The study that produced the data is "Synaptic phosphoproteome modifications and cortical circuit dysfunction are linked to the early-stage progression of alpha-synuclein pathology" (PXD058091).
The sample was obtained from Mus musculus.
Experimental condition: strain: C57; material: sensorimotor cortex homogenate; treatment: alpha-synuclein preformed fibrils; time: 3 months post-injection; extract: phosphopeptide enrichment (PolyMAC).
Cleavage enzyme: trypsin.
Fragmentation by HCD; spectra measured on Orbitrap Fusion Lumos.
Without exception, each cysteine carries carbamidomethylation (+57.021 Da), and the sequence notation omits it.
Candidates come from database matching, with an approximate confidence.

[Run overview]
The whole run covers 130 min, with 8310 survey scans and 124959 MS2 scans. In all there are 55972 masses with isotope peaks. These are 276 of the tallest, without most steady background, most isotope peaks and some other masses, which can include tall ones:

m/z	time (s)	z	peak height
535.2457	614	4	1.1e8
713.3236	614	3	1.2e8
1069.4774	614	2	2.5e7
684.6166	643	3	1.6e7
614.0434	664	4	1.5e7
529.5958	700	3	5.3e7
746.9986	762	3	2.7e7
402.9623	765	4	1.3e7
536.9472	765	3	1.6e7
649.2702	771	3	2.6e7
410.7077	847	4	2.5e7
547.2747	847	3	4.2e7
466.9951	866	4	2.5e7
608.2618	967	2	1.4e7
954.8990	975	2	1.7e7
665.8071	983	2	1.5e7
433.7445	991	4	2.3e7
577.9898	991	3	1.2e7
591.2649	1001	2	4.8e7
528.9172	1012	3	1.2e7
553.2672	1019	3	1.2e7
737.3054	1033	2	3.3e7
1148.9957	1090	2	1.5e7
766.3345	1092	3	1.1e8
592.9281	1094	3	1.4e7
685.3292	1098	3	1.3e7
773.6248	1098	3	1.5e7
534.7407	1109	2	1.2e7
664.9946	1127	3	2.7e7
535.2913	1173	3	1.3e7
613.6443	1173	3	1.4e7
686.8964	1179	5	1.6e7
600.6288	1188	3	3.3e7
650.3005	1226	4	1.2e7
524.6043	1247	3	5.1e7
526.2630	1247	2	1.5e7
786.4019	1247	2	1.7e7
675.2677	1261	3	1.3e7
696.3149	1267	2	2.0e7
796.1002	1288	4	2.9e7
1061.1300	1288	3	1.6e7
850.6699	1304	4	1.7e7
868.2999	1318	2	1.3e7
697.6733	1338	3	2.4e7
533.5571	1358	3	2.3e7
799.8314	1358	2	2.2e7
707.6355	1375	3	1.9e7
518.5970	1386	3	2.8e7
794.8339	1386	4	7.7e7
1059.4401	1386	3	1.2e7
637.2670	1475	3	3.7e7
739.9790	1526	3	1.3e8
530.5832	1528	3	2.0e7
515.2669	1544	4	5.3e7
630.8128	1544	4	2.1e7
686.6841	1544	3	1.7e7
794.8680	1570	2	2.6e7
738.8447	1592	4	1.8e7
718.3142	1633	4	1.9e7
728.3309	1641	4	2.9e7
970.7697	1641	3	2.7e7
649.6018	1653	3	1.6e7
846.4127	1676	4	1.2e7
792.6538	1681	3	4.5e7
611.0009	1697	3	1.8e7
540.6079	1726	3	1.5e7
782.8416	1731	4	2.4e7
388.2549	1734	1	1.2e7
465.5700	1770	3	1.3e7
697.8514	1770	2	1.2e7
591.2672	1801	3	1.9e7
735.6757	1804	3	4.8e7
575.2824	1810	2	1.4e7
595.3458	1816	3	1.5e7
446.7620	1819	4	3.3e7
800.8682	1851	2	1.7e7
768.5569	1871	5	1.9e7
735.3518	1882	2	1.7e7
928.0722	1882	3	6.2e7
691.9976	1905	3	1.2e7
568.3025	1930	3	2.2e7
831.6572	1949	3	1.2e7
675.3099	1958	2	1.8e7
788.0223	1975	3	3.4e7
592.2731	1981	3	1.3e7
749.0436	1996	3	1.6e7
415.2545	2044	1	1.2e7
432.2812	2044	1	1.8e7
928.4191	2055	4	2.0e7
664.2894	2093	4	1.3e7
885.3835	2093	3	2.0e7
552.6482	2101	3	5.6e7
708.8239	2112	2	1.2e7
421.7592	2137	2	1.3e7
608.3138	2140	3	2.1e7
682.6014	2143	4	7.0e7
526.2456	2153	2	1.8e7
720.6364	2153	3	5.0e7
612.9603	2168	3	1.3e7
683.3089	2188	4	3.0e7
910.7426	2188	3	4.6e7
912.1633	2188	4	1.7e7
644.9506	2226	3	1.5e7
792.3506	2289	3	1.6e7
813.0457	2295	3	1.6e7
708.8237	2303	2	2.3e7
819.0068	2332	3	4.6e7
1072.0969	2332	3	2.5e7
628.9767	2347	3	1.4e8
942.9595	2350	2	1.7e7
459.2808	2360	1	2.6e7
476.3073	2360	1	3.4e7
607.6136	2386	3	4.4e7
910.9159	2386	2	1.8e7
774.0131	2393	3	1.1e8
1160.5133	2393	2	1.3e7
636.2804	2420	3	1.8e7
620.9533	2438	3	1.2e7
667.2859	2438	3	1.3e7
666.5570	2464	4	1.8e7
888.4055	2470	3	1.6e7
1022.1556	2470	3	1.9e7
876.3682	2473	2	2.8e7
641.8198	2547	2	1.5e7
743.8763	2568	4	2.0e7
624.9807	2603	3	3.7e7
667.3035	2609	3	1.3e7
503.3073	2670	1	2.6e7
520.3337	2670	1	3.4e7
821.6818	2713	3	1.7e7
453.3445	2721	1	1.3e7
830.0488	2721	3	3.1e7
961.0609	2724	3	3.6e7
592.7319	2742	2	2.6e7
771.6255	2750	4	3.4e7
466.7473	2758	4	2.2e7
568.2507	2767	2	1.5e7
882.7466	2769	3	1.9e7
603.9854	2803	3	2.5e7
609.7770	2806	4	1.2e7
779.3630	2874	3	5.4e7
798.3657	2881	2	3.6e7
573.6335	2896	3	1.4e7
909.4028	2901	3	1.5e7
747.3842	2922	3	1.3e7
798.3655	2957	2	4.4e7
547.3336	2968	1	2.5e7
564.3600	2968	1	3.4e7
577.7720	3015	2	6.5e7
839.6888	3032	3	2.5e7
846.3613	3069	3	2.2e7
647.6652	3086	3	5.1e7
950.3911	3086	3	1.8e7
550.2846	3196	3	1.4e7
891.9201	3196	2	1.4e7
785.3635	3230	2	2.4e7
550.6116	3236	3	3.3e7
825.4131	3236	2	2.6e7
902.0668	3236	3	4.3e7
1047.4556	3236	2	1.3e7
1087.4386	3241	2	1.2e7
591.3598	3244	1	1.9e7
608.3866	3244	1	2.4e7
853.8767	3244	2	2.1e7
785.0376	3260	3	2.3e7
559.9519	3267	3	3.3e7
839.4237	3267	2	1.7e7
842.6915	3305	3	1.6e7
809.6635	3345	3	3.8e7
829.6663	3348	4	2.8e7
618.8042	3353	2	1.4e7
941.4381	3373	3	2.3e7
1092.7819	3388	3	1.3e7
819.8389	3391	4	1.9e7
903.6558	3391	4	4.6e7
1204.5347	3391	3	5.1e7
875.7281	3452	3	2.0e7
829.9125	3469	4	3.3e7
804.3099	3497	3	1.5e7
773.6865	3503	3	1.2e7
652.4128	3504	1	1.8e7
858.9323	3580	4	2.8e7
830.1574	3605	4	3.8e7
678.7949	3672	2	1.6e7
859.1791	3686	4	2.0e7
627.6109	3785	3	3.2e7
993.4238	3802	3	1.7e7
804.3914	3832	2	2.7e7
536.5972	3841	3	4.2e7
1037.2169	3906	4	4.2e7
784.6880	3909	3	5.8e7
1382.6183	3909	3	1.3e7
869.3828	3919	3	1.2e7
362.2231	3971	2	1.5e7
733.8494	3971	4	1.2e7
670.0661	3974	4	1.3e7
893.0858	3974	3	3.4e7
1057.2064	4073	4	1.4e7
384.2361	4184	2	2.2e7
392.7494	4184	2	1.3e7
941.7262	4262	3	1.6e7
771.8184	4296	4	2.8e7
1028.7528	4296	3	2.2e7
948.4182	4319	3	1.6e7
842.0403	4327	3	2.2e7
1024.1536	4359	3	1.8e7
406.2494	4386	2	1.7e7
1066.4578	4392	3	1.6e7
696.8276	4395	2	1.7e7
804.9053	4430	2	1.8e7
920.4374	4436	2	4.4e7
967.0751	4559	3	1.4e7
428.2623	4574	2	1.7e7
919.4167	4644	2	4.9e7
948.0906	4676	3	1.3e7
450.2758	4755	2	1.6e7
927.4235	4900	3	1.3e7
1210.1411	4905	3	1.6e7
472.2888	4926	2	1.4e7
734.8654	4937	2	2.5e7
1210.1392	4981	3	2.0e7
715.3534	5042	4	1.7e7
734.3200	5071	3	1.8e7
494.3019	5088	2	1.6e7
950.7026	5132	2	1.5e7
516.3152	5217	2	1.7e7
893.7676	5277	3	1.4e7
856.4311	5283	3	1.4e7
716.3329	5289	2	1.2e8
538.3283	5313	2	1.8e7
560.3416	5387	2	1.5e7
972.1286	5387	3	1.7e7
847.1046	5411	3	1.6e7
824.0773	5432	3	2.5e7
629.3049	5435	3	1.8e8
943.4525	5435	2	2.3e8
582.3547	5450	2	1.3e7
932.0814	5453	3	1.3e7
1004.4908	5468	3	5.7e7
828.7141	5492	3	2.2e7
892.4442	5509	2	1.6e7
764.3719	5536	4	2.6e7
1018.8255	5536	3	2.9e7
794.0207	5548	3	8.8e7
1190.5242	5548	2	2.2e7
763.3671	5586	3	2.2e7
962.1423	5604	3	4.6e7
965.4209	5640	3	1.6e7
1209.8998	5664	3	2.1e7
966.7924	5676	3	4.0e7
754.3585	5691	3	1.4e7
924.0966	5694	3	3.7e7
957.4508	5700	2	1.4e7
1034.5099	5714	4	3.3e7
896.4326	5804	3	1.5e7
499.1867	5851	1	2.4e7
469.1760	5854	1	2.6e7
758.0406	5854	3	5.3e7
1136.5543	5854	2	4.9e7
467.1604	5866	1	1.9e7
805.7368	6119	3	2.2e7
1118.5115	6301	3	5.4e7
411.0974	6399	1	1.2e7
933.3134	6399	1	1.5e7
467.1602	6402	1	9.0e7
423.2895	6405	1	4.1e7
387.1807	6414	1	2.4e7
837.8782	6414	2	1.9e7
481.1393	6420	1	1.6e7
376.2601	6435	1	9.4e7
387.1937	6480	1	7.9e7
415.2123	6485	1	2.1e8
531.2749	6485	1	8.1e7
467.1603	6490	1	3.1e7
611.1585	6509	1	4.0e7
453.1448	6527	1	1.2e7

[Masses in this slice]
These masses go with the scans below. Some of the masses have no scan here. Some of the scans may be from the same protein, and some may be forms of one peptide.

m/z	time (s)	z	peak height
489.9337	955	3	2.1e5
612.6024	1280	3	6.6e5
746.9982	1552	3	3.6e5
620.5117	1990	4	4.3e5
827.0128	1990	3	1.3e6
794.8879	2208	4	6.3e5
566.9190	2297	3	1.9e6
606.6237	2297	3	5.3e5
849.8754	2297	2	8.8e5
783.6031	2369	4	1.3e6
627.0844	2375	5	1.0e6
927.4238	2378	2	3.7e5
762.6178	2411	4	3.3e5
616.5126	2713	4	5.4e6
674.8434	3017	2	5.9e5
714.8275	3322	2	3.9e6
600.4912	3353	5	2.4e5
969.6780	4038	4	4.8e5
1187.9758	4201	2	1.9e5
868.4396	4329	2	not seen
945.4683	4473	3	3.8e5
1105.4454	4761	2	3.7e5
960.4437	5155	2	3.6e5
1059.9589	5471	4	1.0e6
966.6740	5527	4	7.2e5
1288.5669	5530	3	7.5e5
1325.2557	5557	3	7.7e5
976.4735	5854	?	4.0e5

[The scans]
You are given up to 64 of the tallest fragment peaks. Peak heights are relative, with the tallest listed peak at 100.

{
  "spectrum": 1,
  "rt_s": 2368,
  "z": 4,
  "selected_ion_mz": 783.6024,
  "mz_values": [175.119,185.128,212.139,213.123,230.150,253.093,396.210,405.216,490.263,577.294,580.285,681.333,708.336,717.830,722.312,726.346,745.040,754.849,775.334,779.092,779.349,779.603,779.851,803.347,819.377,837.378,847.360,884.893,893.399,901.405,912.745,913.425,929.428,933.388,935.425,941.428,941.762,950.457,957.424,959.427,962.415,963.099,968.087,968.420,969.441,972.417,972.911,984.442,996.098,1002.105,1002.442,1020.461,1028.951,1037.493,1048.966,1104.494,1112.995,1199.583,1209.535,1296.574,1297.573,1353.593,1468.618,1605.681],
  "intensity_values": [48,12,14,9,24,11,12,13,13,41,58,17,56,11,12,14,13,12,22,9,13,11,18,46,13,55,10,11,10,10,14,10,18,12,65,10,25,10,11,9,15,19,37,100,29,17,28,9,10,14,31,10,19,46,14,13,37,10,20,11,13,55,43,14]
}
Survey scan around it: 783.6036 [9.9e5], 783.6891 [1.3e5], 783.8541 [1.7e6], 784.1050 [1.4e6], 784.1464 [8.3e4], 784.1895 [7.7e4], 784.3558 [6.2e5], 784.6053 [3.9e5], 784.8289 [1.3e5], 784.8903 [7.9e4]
Annotation: 175.119 y1 | 490.263 y4 | 577.294 y5 | 708.336 y6 | 837.378 y7 | 950.457 y8 | 1037.493 y9 | 1209.535 y11 | 1296.574 y12 | 1353.593 y13 | 1468.618 y14 | 1605.681 y15 | 803.347 y15^2+ | 972.417 y19^2+ | 1028.951 y20^2+ | 1112.995 y22^2+ | 968.087 y28^3+ | 230.150 b2 | 1020.461 y9-17 | 1104.494 y22-17^2+ | 212.139 b2-18 | 213.123 b2-17 | 405.216 b8-98^2+ | 754.849 b15-18^2+ | 779.092 precursor-18^4+ | 779.349 precursor-17^4+ | 185.128 int AL | 253.093 int HD | 779.603 precursor-17^4+ M+1 | 779.851 precursor-17^4+ M+2 | 968.420 y28^3+ M+1 | 972.911 y19^2+ M+1 | 1297.573 y12 M+1
Peptide: KTPEGRAS[Phospho]PALGSGHHDGSGDSLEMSSLDR [98%]

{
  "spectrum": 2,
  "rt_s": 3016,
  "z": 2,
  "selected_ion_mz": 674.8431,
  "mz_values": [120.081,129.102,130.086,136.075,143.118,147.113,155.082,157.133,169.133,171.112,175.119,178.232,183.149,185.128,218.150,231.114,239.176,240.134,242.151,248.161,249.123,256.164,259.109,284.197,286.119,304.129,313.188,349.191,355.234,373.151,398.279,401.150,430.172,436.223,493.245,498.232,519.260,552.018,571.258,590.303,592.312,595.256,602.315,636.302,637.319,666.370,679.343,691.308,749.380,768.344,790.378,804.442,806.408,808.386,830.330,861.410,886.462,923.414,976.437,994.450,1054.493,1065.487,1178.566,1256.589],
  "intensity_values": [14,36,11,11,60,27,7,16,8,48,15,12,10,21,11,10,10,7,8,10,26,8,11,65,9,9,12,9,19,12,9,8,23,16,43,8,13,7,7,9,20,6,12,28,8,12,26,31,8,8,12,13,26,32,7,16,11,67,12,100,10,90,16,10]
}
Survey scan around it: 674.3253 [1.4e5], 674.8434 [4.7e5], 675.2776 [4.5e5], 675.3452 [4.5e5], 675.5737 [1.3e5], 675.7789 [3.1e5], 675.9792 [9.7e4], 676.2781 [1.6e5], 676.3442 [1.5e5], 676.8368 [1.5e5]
Annotation: 147.113 y1 | 218.150 y2 | 349.191 y3 | 436.223 y4 | 493.245 y5 | 592.312 y6 | 679.343 y7 | 808.386 y8 | 923.414 y9 | 994.450 y10 | 1065.487 y11 | 1178.566 y12 | 171.112 b2 | 284.197 b3 | 355.234 b4 | 129.102 y1-18 | 130.086 y1-17 | 790.378 y8-18 | 976.437 y10-18 | 143.118 a2 | 157.133 int LA-28 | 185.128 int LA | 256.164 int LAA
Peptide: GILAADESVGSMAK [99%]

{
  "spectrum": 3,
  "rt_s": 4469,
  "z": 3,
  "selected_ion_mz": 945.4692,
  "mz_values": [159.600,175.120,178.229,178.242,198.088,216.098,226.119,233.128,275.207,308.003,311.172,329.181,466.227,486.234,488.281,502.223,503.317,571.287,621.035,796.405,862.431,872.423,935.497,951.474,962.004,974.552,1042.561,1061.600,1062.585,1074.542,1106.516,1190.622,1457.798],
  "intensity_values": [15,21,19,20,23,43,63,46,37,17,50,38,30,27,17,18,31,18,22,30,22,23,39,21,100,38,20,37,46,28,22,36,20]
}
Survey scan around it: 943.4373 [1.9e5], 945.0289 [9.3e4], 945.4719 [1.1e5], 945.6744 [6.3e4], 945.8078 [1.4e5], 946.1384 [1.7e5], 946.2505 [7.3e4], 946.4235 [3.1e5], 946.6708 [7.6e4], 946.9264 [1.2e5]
Annotation: 275.207 y2 | 503.317 y4 | 974.552 y9 | 1190.622 y11 | 1457.798 y14 | 216.098 b2 | 329.181 b3 | 962.004 y19-98^2+ | 198.088 b2-18 | 311.172 b3-18 | 571.287 b5-18 | 796.405 b7-18 | 226.119 int PQ | 486.234 int PYPQ
Peptide: QSLPYPQPGLES[Phospho]PGIESPTSSVLDKK [90%]

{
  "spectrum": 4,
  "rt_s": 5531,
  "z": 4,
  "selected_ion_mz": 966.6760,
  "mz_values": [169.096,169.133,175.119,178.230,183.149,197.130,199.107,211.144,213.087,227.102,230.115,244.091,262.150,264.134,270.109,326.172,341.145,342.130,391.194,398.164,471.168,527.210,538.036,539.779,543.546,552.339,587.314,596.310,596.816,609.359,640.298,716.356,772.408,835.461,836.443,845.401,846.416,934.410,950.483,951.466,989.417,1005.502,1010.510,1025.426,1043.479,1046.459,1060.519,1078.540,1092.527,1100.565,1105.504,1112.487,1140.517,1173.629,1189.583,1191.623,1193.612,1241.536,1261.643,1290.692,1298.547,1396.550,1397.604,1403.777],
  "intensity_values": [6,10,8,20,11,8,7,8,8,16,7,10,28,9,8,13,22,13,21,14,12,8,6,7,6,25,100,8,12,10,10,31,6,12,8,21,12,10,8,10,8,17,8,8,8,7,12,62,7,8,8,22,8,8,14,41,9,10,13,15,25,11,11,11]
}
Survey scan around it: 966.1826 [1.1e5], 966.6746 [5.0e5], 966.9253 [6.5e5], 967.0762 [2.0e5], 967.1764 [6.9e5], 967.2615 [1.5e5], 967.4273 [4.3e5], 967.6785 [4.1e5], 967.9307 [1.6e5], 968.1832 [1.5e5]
Annotation: 175.119 y1 | 262.150 y2 | 391.194 y3 | 587.314 y5 | 716.356 y6 | 845.401 y7 | 197.130 b2 | 326.172 b3 | 552.339 b5 | 609.359 b6 | 835.461 b8 | 950.483 b9 | 1078.540 b10 | 1191.623 b11 | 1290.692 b12 | 1403.777 b13 | 169.133 a2 | 199.107 int PE-28 | 213.087 int PD | 227.102 int PE | 244.091 int DQ | 270.109 int GPD | 341.145 int PDQ | 342.130 int PED | 398.164 int GPDQ | 471.168 int PEDE
Peptide: VPELLGPEDQLVLGPDQPEDEVGES[Phospho]S[Phospho]EEEPVESR [98%]

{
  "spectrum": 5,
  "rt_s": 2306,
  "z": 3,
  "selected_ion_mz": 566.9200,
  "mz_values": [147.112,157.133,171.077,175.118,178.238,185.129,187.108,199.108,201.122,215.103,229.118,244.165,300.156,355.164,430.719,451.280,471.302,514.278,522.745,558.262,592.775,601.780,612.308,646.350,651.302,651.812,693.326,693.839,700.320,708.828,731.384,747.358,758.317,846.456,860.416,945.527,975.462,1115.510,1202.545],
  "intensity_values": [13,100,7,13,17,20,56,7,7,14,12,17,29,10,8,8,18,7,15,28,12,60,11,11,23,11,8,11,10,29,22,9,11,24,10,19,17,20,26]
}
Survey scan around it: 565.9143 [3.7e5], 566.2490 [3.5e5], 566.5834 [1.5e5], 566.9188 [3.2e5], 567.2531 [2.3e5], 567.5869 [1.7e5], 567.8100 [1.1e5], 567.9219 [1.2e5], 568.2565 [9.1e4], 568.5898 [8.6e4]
Annotation: 147.112 y1 | 244.165 y2 | 471.302 y4 | 731.384 y6 | 860.416 y7 | 430.719 y7^2+ | 975.462 y8 | 185.129 b2 | 300.156 b3 | 522.745 y9-98^2+ | 1115.510 y10-98 | 558.262 y10-98^2+ | 1202.545 y11-98 | 601.780 y11-98^2+ | 651.302 y12-98^2+ | 708.828 y13-98^2+ | 157.133 a2 | 187.108 int VS | 201.122 int LD-28 | 215.103 int DV | 229.118 int LD
Peptide: ALDVSAS[Phospho]DEEMARPK [99%]

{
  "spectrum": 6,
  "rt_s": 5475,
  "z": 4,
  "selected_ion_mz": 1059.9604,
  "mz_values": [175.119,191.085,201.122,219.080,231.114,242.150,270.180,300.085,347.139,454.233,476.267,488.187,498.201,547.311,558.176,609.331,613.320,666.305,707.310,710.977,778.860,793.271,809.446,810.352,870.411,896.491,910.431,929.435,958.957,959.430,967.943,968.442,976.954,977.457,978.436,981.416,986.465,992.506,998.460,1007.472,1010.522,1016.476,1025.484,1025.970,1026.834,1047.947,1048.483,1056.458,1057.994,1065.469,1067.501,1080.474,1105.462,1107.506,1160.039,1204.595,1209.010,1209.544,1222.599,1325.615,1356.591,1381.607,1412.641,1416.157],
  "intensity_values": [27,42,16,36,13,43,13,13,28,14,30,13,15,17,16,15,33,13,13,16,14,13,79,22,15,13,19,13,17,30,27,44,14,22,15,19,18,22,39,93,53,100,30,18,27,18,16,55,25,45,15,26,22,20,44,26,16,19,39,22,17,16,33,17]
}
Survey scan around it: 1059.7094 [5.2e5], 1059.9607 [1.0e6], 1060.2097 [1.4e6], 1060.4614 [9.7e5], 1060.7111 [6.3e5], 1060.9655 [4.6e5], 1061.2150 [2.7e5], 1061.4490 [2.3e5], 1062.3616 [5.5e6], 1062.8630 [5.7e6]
Annotation: 175.119 y1 | 476.267 y4 | 613.320 y5 | 809.446 y7 | 896.491 y8 | 1010.522 y9 | 1222.599 y11 | 1065.469 y19^2+ | 219.080 b2 | 347.139 b3 | 1080.474 b10 | 992.506 y9-18 | 1204.595 y11-18 | 967.943 y18-98^2+ | 1016.476 y19-98^2+ | 1056.458 y19-18^2+ | 793.271 b7-18 | 191.085 a2 | 201.122 int SI | 242.150 int LQ | 270.180 int IGV | 498.201 int PPGMD | 968.442 y18-98^2+ M+1
Peptide: SMQFDDSIGVLQANS[Phospho]QGFTPPGMDRSS[Phospho]PDNSPVHGMLR via the M+1 peak [40%]; else SMQFDDSIGVLQANSQGFT[Phospho]PPGMDRSS[Phospho]PDNSPVHGMLR via the M+1 peak [20%]; else SMQFDDS[Phospho]IGVLQANSQGFTPPGMDRSS[Phospho]PDNSPVHGMLR via the M+1 peak [10%]; else SMQFDDSIGVLQANS[Phospho]QGFTPPGMDRS[Phospho]SPDNSPVHGMLR via the M+1 peak [10%]
The doubt is over which residue is modified.

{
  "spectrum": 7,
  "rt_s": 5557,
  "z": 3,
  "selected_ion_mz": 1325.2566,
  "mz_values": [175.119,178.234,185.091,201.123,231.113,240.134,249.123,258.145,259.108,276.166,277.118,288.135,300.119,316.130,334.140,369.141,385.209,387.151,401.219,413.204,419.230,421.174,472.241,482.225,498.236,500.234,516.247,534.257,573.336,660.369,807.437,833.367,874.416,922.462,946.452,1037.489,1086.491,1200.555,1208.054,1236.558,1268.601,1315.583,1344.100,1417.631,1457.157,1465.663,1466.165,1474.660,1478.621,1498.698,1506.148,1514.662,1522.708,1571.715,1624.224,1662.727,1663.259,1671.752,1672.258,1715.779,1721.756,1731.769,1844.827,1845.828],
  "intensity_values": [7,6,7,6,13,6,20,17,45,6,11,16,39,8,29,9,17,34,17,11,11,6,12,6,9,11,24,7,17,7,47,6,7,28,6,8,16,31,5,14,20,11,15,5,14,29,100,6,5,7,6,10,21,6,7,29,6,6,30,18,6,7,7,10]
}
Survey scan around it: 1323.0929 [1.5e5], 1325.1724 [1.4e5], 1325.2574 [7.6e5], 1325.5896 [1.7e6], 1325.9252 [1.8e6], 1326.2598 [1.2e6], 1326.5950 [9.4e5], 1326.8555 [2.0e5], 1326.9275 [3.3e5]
Annotation: 175.119 y1 | 276.166 y2 | 573.336 y5 | 660.369 y6 | 807.437 y7 | 922.462 y8 | 1037.489 y9 | 1200.555 y10 | 1315.583 y11 | 1662.727 y14 | 1514.662 y27^2+ | 277.118 b2 | 334.140 b3 | 534.257 b5 | 833.367 b8 | 946.452 b9 | 1731.769 y15-98 | 1844.827 y16-98 | 1465.663 y27-98^2+ | 1506.148 y27-17^2+ | 1671.752 y31-98^2+ | 259.108 b2-18 | 316.130 b3-18 | 516.247 b5-18 | 249.123 a2 | 185.091 int SP | 201.123 int IS | 240.134 int GIS-18 | 258.145 int GIS | 300.119 int PSD | 385.209 int ISPS | 387.151 int SPSD | 413.204 int PSDI | 1845.828 y16-98 M+1
Peptide: EFGISPSDIPFSQGGGSRPDLS[Phospho]PSYDYDDFSPSITR [85%]; else EFGISPSDIPFS[Phospho]QGGGSRPDLSPSYDYDDFSPSITR [5%]
The doubt is over which residue is modified.

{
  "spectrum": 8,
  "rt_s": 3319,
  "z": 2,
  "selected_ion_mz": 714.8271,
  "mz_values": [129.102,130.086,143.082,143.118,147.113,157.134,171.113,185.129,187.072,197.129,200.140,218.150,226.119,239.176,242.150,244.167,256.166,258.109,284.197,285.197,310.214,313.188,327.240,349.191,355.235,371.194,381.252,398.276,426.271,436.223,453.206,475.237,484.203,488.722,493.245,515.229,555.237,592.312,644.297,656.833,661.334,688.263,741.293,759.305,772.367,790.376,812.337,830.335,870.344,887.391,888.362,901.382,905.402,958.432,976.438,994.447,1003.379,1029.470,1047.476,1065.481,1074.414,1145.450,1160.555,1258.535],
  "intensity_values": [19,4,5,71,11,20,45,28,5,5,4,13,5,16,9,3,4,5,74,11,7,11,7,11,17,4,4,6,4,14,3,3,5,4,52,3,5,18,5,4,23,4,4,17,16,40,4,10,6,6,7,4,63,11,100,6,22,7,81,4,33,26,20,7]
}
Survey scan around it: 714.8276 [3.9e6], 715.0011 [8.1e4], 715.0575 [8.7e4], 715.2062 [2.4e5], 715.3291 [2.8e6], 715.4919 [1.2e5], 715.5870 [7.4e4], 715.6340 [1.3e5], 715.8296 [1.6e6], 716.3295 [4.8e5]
Compared with scan 2, this peptide measures about 79.97 Da heavier. Shared peaks include scan 2's b3, b4, y1, y2, y3, y4, y5 and y6. Moved by the same mass: that scan's y7 to 759.305, y8 to 888.362, y9 to 1003.379, y10 to 1074.414, y11 to 1145.450.
Annotation: 147.113 y1 | 218.150 y2 | 349.191 y3 | 436.223 y4 | 493.245 y5 | 592.312 y6 | 759.305 y7 | 888.362 y8 | 1003.379 y9 | 1074.414 y10 | 1145.450 y11 | 1258.535 y12 | 171.113 b2 | 284.197 b3 | 355.235 b4 | 426.271 b5 | 129.102 y1-18 | 130.086 y1-17 | 200.140 y2-18 | 475.237 y5-18 | 661.334 y7-98 | 741.293 y7-18 | 790.376 y8-98 | 870.344 y8-18 | 905.402 y9-98 | 453.206 y9-98^2+ | 976.438 y10-98 | 488.722 y10-98^2+ | 1047.476 y11-98 | 1160.555 y12-98 | 143.118 a2 | 327.240 a4 | 398.276 a5 | 143.082 int AA | 157.134 int LA-28 | 185.129 int LA | 187.072 int AD | 256.166 int LAA | 258.109 int AAD | 371.194 int LAAD
Peptide: GILAADES[Phospho]VGSMAK [99%]

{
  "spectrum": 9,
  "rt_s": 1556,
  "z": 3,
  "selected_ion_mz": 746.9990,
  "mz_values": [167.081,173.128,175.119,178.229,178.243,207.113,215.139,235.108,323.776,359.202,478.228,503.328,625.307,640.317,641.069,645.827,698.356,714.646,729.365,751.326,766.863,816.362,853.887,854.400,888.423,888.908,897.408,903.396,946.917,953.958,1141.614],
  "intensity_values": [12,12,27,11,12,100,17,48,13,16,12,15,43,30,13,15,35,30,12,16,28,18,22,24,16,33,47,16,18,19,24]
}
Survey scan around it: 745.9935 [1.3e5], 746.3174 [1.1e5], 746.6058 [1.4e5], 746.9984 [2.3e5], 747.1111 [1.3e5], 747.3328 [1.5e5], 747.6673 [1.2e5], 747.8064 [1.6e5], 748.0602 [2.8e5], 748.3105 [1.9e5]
Annotation: 175.119 y1 | 359.202 y3 | 625.307 y5 | 640.317 y11^2+ | 235.108 b2 | 766.863 y14-98^2+ | 853.887 y16-98^2+ | 897.408 y17-98^2+ | 953.958 y18-98^2+ | 207.113 a2
Peptide: SFISSSPSS[Phospho]PSRAQDHESPR [60%]; else SFISSSPS[Phospho]SPSRAQDHESPR [20%]
The doubt is over which residue is modified.

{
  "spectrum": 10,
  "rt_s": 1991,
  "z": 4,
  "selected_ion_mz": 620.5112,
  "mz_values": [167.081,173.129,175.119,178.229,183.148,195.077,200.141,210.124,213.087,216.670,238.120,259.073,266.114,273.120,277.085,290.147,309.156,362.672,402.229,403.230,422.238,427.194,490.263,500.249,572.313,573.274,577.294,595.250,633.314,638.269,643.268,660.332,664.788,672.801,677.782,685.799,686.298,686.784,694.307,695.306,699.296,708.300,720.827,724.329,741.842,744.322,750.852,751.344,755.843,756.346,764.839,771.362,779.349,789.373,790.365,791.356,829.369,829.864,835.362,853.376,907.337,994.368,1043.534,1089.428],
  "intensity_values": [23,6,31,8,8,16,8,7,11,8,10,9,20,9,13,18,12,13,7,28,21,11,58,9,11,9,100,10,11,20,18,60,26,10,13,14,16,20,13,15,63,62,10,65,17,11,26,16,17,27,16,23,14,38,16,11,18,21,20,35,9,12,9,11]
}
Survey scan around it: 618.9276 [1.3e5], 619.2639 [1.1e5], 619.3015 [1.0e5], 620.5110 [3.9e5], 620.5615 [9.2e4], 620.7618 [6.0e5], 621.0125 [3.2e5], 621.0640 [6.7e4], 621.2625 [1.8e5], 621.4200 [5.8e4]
Against scan 1, this peptide measures about 652.36 Da lighter. The peaks in common include that scan's y1, y4 and y5.
Annotation: 175.119 y1 | 290.147 y2 | 403.230 y3 | 490.263 y4 | 577.294 y5 | 724.329 y6 | 362.672 y6^2+ | 853.376 y7 | 427.194 y7^2+ | 273.120 y2-17 | 660.332 y6-64 | 789.373 y7-64 | 835.362 y7-18 | 238.120 b3-98 | 309.156 b4-98 | 422.238 b5-98 | 664.788 b15-98^2+ | 708.300 b16-98^2+ | 764.839 b17-98^2+ | 829.369 b18-98^2+ | 259.073 int EM[Oxidation]-18 | 277.085 int EM[Oxidation] | 829.864 b18-98^2+ M+1
Peptide: AS[Phospho]PALGSGHHDGSGDSLEM[Oxidation]SSLDR [95%]

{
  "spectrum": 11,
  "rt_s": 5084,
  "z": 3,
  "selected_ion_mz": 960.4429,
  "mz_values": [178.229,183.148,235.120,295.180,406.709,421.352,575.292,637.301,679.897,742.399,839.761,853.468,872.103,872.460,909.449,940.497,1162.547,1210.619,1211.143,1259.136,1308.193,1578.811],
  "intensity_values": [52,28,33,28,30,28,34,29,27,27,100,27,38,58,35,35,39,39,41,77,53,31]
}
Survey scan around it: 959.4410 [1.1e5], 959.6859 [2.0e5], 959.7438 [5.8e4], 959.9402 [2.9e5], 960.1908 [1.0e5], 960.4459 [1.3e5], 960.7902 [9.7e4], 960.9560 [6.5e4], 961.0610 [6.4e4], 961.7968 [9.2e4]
Annotation: no ion series assigned
Peptide: unidentified

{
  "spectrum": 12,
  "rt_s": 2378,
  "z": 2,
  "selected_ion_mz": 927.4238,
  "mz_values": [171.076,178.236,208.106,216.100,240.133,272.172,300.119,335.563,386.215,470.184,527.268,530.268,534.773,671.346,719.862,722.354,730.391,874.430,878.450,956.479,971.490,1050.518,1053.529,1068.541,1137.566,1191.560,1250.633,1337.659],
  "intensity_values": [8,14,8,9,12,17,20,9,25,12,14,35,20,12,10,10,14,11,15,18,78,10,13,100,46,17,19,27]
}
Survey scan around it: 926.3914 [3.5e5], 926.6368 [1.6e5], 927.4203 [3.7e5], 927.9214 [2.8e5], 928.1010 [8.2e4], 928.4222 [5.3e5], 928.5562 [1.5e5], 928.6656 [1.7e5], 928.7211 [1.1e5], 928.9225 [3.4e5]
Annotation: 386.215 y3 | 530.268 y5 | 730.391 y7 | 874.430 y9 | 971.490 y10 | 1068.541 y11 | 534.773 y11^2+ | 1137.566 y12-98 | 719.862 y15-98^2+ | 171.076 b2-18 | 300.119 b3-18
Peptide: TSETSIS[Phospho]PPGSSIGSPNR [99%]

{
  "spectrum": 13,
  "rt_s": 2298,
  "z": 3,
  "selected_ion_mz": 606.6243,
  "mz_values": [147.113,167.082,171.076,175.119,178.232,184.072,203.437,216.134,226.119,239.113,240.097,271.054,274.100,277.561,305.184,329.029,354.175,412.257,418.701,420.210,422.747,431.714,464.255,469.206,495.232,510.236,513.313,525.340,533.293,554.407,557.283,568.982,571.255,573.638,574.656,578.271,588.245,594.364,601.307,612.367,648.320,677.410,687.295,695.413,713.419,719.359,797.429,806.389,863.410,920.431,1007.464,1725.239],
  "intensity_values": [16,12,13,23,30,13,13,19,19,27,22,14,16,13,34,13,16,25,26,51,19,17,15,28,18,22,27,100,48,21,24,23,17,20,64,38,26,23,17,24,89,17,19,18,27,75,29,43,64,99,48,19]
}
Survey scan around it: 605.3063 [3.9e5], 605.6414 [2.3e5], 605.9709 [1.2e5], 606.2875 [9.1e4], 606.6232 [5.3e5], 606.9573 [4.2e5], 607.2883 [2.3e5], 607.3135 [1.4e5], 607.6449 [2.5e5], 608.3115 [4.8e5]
Annotation: 147.113 y1 | 305.184 y3 | 420.210 y4 | 533.293 y5 | 648.320 y6 | 719.359 y7 | 806.389 y8 | 863.410 y9 | 920.431 y10 | 1007.464 y11 | 510.236 b4 | 216.134 y2-18 | 495.232 y11-18^2+ | 412.257 b4-98 | 525.340 b5-98 | 612.367 b6-98 | 713.419 b7-98
Peptide: S[Phospho]KTLLSTSGGSADIDASK [70%]; else SKT[Phospho]LLSTSGGSADIDASK [25%]
The doubt is over which residue is modified.

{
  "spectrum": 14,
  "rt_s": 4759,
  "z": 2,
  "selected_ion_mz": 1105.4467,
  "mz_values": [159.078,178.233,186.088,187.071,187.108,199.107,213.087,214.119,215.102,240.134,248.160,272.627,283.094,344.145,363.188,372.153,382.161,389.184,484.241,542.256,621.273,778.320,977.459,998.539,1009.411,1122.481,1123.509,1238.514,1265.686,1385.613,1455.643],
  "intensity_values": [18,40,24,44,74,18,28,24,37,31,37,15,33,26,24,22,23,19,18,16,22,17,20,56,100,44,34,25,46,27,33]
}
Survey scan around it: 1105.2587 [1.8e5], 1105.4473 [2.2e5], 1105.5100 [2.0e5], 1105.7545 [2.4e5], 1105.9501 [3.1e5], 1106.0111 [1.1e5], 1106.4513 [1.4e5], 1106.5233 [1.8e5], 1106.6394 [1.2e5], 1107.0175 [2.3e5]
Annotation: 248.160 y2 | 363.188 y3 | 621.273 y5 | 187.071 b2 | 542.256 b6 | 1009.411 y9-98 | 1122.481 y10-98 | 1455.643 y13-98 | 159.078 a2 | 372.153 int NAAD
Peptide: GEVNAADAFDIGS[Phospho]FDEEDTK [90%]

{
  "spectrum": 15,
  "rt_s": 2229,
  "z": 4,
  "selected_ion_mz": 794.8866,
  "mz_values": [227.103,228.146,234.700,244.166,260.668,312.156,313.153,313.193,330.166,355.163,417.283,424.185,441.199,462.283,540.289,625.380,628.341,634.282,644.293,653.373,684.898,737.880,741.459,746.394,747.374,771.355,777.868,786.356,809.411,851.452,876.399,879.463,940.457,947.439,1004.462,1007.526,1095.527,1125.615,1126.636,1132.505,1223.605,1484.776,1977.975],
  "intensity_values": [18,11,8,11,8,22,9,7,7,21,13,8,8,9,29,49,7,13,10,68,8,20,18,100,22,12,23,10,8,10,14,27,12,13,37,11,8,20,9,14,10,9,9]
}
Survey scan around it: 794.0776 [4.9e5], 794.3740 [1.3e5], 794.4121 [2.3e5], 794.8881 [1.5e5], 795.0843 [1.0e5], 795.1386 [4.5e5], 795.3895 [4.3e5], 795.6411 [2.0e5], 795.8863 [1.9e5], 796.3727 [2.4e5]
Annotation: 417.283 y4 | 741.459 y7 | 1223.605 y11 | 228.146 b2 | 540.289 b5 | 653.373 b6 | 879.463 b8 | 1007.526 b9 | 462.283 y9-18^2+ | 625.380 a6 | 313.153 int PSQ | 355.163 int PEQ
Peptide: ARPSQLPEQSSSAQQN[Deamidated]GSVS[Phospho]DISPVQAAKK [40%]; else ARPSQLPEQSSSAQQNGSVSDIS[Phospho]PVQAAKK via the M+1 peak [40%]

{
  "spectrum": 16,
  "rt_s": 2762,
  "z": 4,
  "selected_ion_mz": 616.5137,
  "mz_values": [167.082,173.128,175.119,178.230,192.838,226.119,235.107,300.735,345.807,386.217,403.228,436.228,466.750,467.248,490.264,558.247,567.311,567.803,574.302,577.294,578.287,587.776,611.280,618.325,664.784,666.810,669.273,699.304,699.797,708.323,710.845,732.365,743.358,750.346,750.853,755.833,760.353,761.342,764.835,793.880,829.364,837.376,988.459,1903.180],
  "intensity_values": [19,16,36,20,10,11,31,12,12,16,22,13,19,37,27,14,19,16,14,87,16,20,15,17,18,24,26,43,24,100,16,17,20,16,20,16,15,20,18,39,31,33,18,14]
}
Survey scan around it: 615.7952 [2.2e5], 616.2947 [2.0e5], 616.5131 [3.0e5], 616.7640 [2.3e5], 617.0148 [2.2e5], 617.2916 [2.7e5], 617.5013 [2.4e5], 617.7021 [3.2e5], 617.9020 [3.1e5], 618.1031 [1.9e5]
Relative to scan 10, this peptide measures about 15.99 Da lighter. Recurring here: that scan's y1, y3, y4 and y5. Moved by the same mass: scan 10's y7 to 837.376.
Annotation: 175.119 y1 | 403.228 y3 | 490.264 y4 | 577.294 y5 | 837.376 y7 | 664.784 b15-98^2+ | 764.835 b17-98^2+ | 829.364 b18-98^2+
Peptide: AS[Phospho]PALGSGHHDGSGDSLEMSSLDR [65%]; else ASPALGS[Phospho]GHHDGSGDSLEMSSLDR [10%]; else ASPALGSGHHDGS[Phospho]GDSLEMSSLDR [10%]
The doubt is over which residue is modified.

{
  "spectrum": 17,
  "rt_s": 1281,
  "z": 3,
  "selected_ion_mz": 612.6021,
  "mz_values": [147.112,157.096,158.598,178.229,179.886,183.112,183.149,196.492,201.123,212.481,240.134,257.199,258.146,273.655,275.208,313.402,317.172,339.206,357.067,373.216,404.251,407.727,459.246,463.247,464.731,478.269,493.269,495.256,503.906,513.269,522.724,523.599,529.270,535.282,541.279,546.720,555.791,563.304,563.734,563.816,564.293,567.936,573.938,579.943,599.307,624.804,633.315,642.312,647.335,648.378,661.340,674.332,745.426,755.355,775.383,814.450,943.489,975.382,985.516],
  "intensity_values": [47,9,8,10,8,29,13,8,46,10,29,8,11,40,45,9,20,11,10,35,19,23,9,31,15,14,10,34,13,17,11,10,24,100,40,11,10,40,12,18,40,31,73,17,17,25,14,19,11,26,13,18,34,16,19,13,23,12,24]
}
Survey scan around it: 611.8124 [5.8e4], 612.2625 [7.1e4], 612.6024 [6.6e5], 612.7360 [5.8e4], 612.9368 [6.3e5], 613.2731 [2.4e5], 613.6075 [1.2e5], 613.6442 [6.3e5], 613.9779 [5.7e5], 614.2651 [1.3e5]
Annotation: 147.112 y1 | 275.208 y2 | 404.251 y3 | 535.282 y4 | 648.378 y5 | 745.426 y6 | 373.216 y6^2+ | 814.450 y7-98 | 407.727 y7-98^2+ | 943.489 y8-98 | 564.293 y10-98^2+ | 755.355 y13-98^2+ | 339.206 b3-18 | 513.269 b5-98 | 201.123 a2 | 579.943 precursor-98^3+
Peptide: EVKSS[Phospho]PSES[Phospho]PLMEKK [70%]; else EVKS[Phospho]SPSES[Phospho]PLMEKK [30%]
The doubt is over which residue is modified.

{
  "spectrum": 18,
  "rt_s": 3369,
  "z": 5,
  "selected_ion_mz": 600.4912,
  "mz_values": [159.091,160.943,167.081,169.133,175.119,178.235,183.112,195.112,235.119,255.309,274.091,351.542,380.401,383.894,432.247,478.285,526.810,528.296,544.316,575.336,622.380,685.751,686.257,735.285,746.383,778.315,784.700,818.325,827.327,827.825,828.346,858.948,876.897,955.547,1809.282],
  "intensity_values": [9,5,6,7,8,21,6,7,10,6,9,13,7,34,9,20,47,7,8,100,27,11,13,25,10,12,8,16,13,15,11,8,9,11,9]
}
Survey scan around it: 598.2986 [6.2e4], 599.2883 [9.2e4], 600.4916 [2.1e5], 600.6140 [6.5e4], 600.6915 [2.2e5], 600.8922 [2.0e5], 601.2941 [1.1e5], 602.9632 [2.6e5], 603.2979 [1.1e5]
Annotation: 175.119 y1 | 622.380 y5 | 478.285 y8^2+ | 526.810 y9^2+ | 351.542 y9^3+ | 575.336 y10^2+ | 383.894 y10^3+ | 685.751 b12^2+ | 735.285 b13^2+ | 827.327 b15^2+ | 818.325 b15-18^2+ | 195.112 int PP | 235.119 int PH | 528.296 int PPPHV | 686.257 b12^2+ M+1 | 827.825 b15^2+ M+1
Peptide: S[Phospho]HSDN[Deamidated]GTDAFKEVPSPVPPPHVPPRPR [90%]

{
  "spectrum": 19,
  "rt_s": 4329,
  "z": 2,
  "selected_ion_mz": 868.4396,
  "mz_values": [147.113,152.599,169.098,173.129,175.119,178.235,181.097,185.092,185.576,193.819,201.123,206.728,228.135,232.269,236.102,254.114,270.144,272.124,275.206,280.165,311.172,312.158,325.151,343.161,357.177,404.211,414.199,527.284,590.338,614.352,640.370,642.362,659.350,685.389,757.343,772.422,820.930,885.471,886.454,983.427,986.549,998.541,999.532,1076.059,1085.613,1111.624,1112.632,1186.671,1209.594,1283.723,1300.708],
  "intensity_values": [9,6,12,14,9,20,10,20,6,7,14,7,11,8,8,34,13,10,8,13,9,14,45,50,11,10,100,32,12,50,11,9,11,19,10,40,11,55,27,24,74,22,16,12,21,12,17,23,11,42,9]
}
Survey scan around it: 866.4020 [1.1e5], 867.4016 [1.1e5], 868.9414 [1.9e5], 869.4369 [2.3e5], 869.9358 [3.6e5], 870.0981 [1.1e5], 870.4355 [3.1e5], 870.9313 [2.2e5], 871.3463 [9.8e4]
Annotation: 147.113 y1 | 275.206 y2 | 590.338 y5 | 983.427 y8 | 1209.594 y10 | 185.092 b2 | 272.124 b3 | 343.161 b4 | 414.199 b5 | 527.284 b6 | 640.370 b7 | 659.350 y6-98 | 998.541 y9-98 | 1111.624 y10-98 | 254.114 b3-18 | 325.151 b4-18 | 1112.632 y10-98 M+1
Peptide: [Acetyl]-AASAALILPES[Phospho]PSMKK [95%]

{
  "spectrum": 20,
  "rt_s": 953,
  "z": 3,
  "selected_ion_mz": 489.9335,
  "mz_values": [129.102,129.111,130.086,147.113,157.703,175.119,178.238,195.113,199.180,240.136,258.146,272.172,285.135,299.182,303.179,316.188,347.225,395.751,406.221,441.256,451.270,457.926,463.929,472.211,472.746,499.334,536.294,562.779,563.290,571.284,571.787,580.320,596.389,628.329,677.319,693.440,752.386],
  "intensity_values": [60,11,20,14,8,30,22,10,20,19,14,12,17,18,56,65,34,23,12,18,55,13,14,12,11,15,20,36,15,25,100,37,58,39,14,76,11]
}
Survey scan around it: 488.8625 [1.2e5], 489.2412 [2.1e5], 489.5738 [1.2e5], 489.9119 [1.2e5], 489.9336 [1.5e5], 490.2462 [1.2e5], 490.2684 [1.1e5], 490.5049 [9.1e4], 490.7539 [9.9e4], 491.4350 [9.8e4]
Annotation: 175.119 y1 | 499.334 y4 | 596.389 y5 | 693.440 y6 | 347.225 y6^2+ | 395.751 y7^2+ | 299.182 b3 | 580.320 b6-98 | 129.111 a1 | 240.136 int AAP
Peptide: RAAPTT[Phospho]PPPPVKR [65%]; else RAAPT[Phospho]TPPPPVKR [30%]
The doubt is over which residue is modified.

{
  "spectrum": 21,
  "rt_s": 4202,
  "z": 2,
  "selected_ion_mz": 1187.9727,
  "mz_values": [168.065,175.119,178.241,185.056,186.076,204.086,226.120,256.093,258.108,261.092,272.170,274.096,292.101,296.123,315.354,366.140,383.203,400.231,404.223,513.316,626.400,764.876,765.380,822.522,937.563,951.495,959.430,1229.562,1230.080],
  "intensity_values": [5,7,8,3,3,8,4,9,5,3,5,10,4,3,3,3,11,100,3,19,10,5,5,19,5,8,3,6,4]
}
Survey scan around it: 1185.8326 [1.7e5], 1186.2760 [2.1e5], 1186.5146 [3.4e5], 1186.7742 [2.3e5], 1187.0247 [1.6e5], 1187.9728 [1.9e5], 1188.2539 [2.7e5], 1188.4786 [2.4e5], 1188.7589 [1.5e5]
Annotation: 175.119 y1 | 400.231 y4 | 513.316 y5 | 626.400 y6 | 822.522 y8 | 383.203 y4-17 | 185.056 b2-98 | 256.093 b3-98 | 226.120 int PGA
Peptide: DS[Phospho]ALQDTDDS[Phospho]DDDPVLIPGAR [60%]; else DS[Phospho]ALQDT[Phospho]DDSDDDPVLIPGAR [15%]; else DSALQDT[Phospho]DDS[Phospho]DDDPVLIPGAR [10%]
The doubt is over which residue is modified.

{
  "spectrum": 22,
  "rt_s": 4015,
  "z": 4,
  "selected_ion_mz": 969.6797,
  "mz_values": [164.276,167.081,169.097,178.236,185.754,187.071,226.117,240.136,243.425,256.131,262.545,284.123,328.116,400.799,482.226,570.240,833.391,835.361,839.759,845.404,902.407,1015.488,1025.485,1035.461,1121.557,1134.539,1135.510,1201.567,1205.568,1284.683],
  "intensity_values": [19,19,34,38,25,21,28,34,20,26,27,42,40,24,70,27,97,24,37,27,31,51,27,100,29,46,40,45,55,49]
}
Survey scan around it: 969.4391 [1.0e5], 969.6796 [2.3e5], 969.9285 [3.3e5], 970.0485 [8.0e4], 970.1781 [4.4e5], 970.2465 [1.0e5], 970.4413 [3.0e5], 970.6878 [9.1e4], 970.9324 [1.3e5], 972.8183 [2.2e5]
Annotation: 833.391 y7 | 169.097 b2 | 256.131 b3 | 482.226 b5 | 1035.461 b10 | 1134.539 b11 | 1205.568 b12 | 902.407 y8-98 | 1015.488 y9-98 | 1201.567 y11-98 | 187.071 int DA | 328.116 int PDD | 570.240 int PDDLE
Peptide: APSPEPPTEEVAAETNSTPDDLEAQDALS[Phospho]PETTEEK [90%]

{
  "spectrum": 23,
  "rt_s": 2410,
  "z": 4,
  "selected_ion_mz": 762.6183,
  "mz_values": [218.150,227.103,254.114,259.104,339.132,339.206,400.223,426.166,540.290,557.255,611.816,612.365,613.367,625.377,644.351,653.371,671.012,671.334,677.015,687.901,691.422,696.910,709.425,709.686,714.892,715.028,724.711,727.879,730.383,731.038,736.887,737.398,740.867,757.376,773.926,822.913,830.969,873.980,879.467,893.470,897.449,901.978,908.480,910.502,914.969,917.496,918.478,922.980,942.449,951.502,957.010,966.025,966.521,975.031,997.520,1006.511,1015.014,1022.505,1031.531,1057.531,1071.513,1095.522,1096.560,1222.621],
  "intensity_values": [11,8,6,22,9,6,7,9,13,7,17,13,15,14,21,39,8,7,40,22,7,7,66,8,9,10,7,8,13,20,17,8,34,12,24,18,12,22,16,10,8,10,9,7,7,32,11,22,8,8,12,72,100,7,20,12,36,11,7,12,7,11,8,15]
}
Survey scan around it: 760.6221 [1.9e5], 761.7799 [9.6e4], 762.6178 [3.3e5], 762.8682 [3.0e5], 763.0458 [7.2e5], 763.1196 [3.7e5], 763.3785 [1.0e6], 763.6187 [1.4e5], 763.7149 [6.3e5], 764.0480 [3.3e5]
Annotation: 218.150 y2 | 613.367 y6 | 540.290 b5 | 653.371 b6 | 879.467 b8 | 400.223 y4-17 | 910.502 y9-98 | 625.377 a6
Peptide: ARPSQLPEQSSSAQQNGSVSDIS[Phospho]PVQAAK [75%]; else ARPSQLPEQSSSAQQNGSVS[Phospho]DISPVQAAK [10%]
The doubt is over which residue is modified.

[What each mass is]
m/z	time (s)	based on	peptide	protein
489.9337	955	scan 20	RAAPTT[Phospho]PPPPVKR (site uncertain)	Nckipsd
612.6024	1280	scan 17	EVKSS[Phospho]PSES[Phospho]PLMEKK (site uncertain)	Slc20a1
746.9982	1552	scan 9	SFISSSPSS[Phospho]PSRAQDHESPR (uncertain)	a variant or close relative of Sorbs2, if the peptide is right
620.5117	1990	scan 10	AS[Phospho]PALGSGHHDGSGDSLEM[Oxidation]SSLDR	Tomm70
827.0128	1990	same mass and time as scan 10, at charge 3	AS[Phospho]PALGSGHHDGSGDSLEM[Oxidation]SSLDR	Tomm70
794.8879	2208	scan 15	ARPSQLPEQSSSAQQN[Deamidated]GSVS[Phospho]DISPVQAAKK (only a guess)	Kif2a (or a close relative), if the peptide is right
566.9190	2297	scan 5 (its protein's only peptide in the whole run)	ALDVSAS[Phospho]DEEMARPK	Apeh (rests on one peptide)
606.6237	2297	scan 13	S[Phospho]KTLLSTSGGSADIDASK (site uncertain)	Lrrc8b
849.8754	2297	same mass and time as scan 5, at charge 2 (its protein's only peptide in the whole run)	ALDVSAS[Phospho]DEEMARPK	Apeh (rests on one peptide)
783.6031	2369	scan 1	KTPEGRAS[Phospho]PALGSGHHDGSGDSLEMSSLDR	Tomm70
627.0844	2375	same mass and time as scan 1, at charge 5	KTPEGRAS[Phospho]PALGSGHHDGSGDSLEMSSLDR	Tomm70
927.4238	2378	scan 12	TSETSIS[Phospho]PPGSSIGSPNR	Ablim3
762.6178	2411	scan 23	ARPSQLPEQSSSAQQNGSVSDIS[Phospho]PVQAAK (site uncertain)	Kif2a (or a close relative)
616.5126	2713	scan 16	AS[Phospho]PALGSGHHDGSGDSLEMSSLDR (site uncertain)	Tomm70
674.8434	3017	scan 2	GILAADESVGSMAK	Aldoc
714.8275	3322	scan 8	GILAADES[Phospho]VGSMAK	Aldoc
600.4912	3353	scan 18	S[Phospho]HSDN[Deamidated]GTDAFKEVPSPVPPPHVPPRPR	Sorbs2
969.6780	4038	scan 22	APSPEPPTEEVAAETNSTPDDLEAQDALS[Phospho]PETTEEK	Nckipsd
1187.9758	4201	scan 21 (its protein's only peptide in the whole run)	DS[Phospho]ALQDTDDS[Phospho]DDDPVLIPGAR (site uncertain)	Dcaf6 (rests on one peptide)
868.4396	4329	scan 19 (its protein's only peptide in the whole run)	[Acetyl]-AASAALILPES[Phospho]PSMKK	Commd10 (rests on one peptide)
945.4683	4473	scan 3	QSLPYPQPGLES[Phospho]PGIESPTSSVLDKK	Lrrc8b
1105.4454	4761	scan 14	GEVNAADAFDIGS[Phospho]FDEEDTK	Grk2 (or a close relative)
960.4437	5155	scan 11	no label	-
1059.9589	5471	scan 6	SMQFDDSIGVLQANS[Phospho]QGFTPPGMDRSS[Phospho]PDNSPVHGMLR via the M+1 peak (only a guess)	Kcnma1, if the peptide is right
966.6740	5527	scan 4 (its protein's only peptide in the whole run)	VPELLGPEDQLVLGPDQPEDEVGES[Phospho]S[Phospho]EEEPVESR	Cavin3 (rests on one peptide)
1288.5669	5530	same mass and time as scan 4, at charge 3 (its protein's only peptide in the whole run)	VPELLGPEDQLVLGPDQPEDEVGES[Phospho]S[Phospho]EEEPVESR	Cavin3 (rests on one peptide)
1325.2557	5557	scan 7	EFGISPSDIPFSQGGGSRPDLS[Phospho]PSYDYDDFSPSITR (site uncertain)	Kif2a
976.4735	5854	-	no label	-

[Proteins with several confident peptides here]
- Scans 1, 10 and 16: 2 peptides of Mitochondrial import receptor subunit TOM70 (Tomm70, Q9CZW5). These scans cover residues 87-116 of its 611 residues.
- Scans 3 and 13: 2 peptides of Volume-regulated anion channel subunit LRRC8B (Lrrc8b, Q5DU41). These scans cover residues 186-229 of its 803 residues.
- Scans 7 and 23: 2 peptides of Isoform 1 of Kinesin-like protein KIF2A (Kif2a, P28740-1). These scans cover residues 90-118 and 524-559 of its 716 residues. 1 of the peptides could also come from a close relative. Scan 15 may belong here too.
- Scans 20 and 22: 2 peptides of NCK-interacting protein with SH3 domain (Nckipsd, Q9ESJ4). These scans cover residues 169-181 and 258-293 of its 714 residues.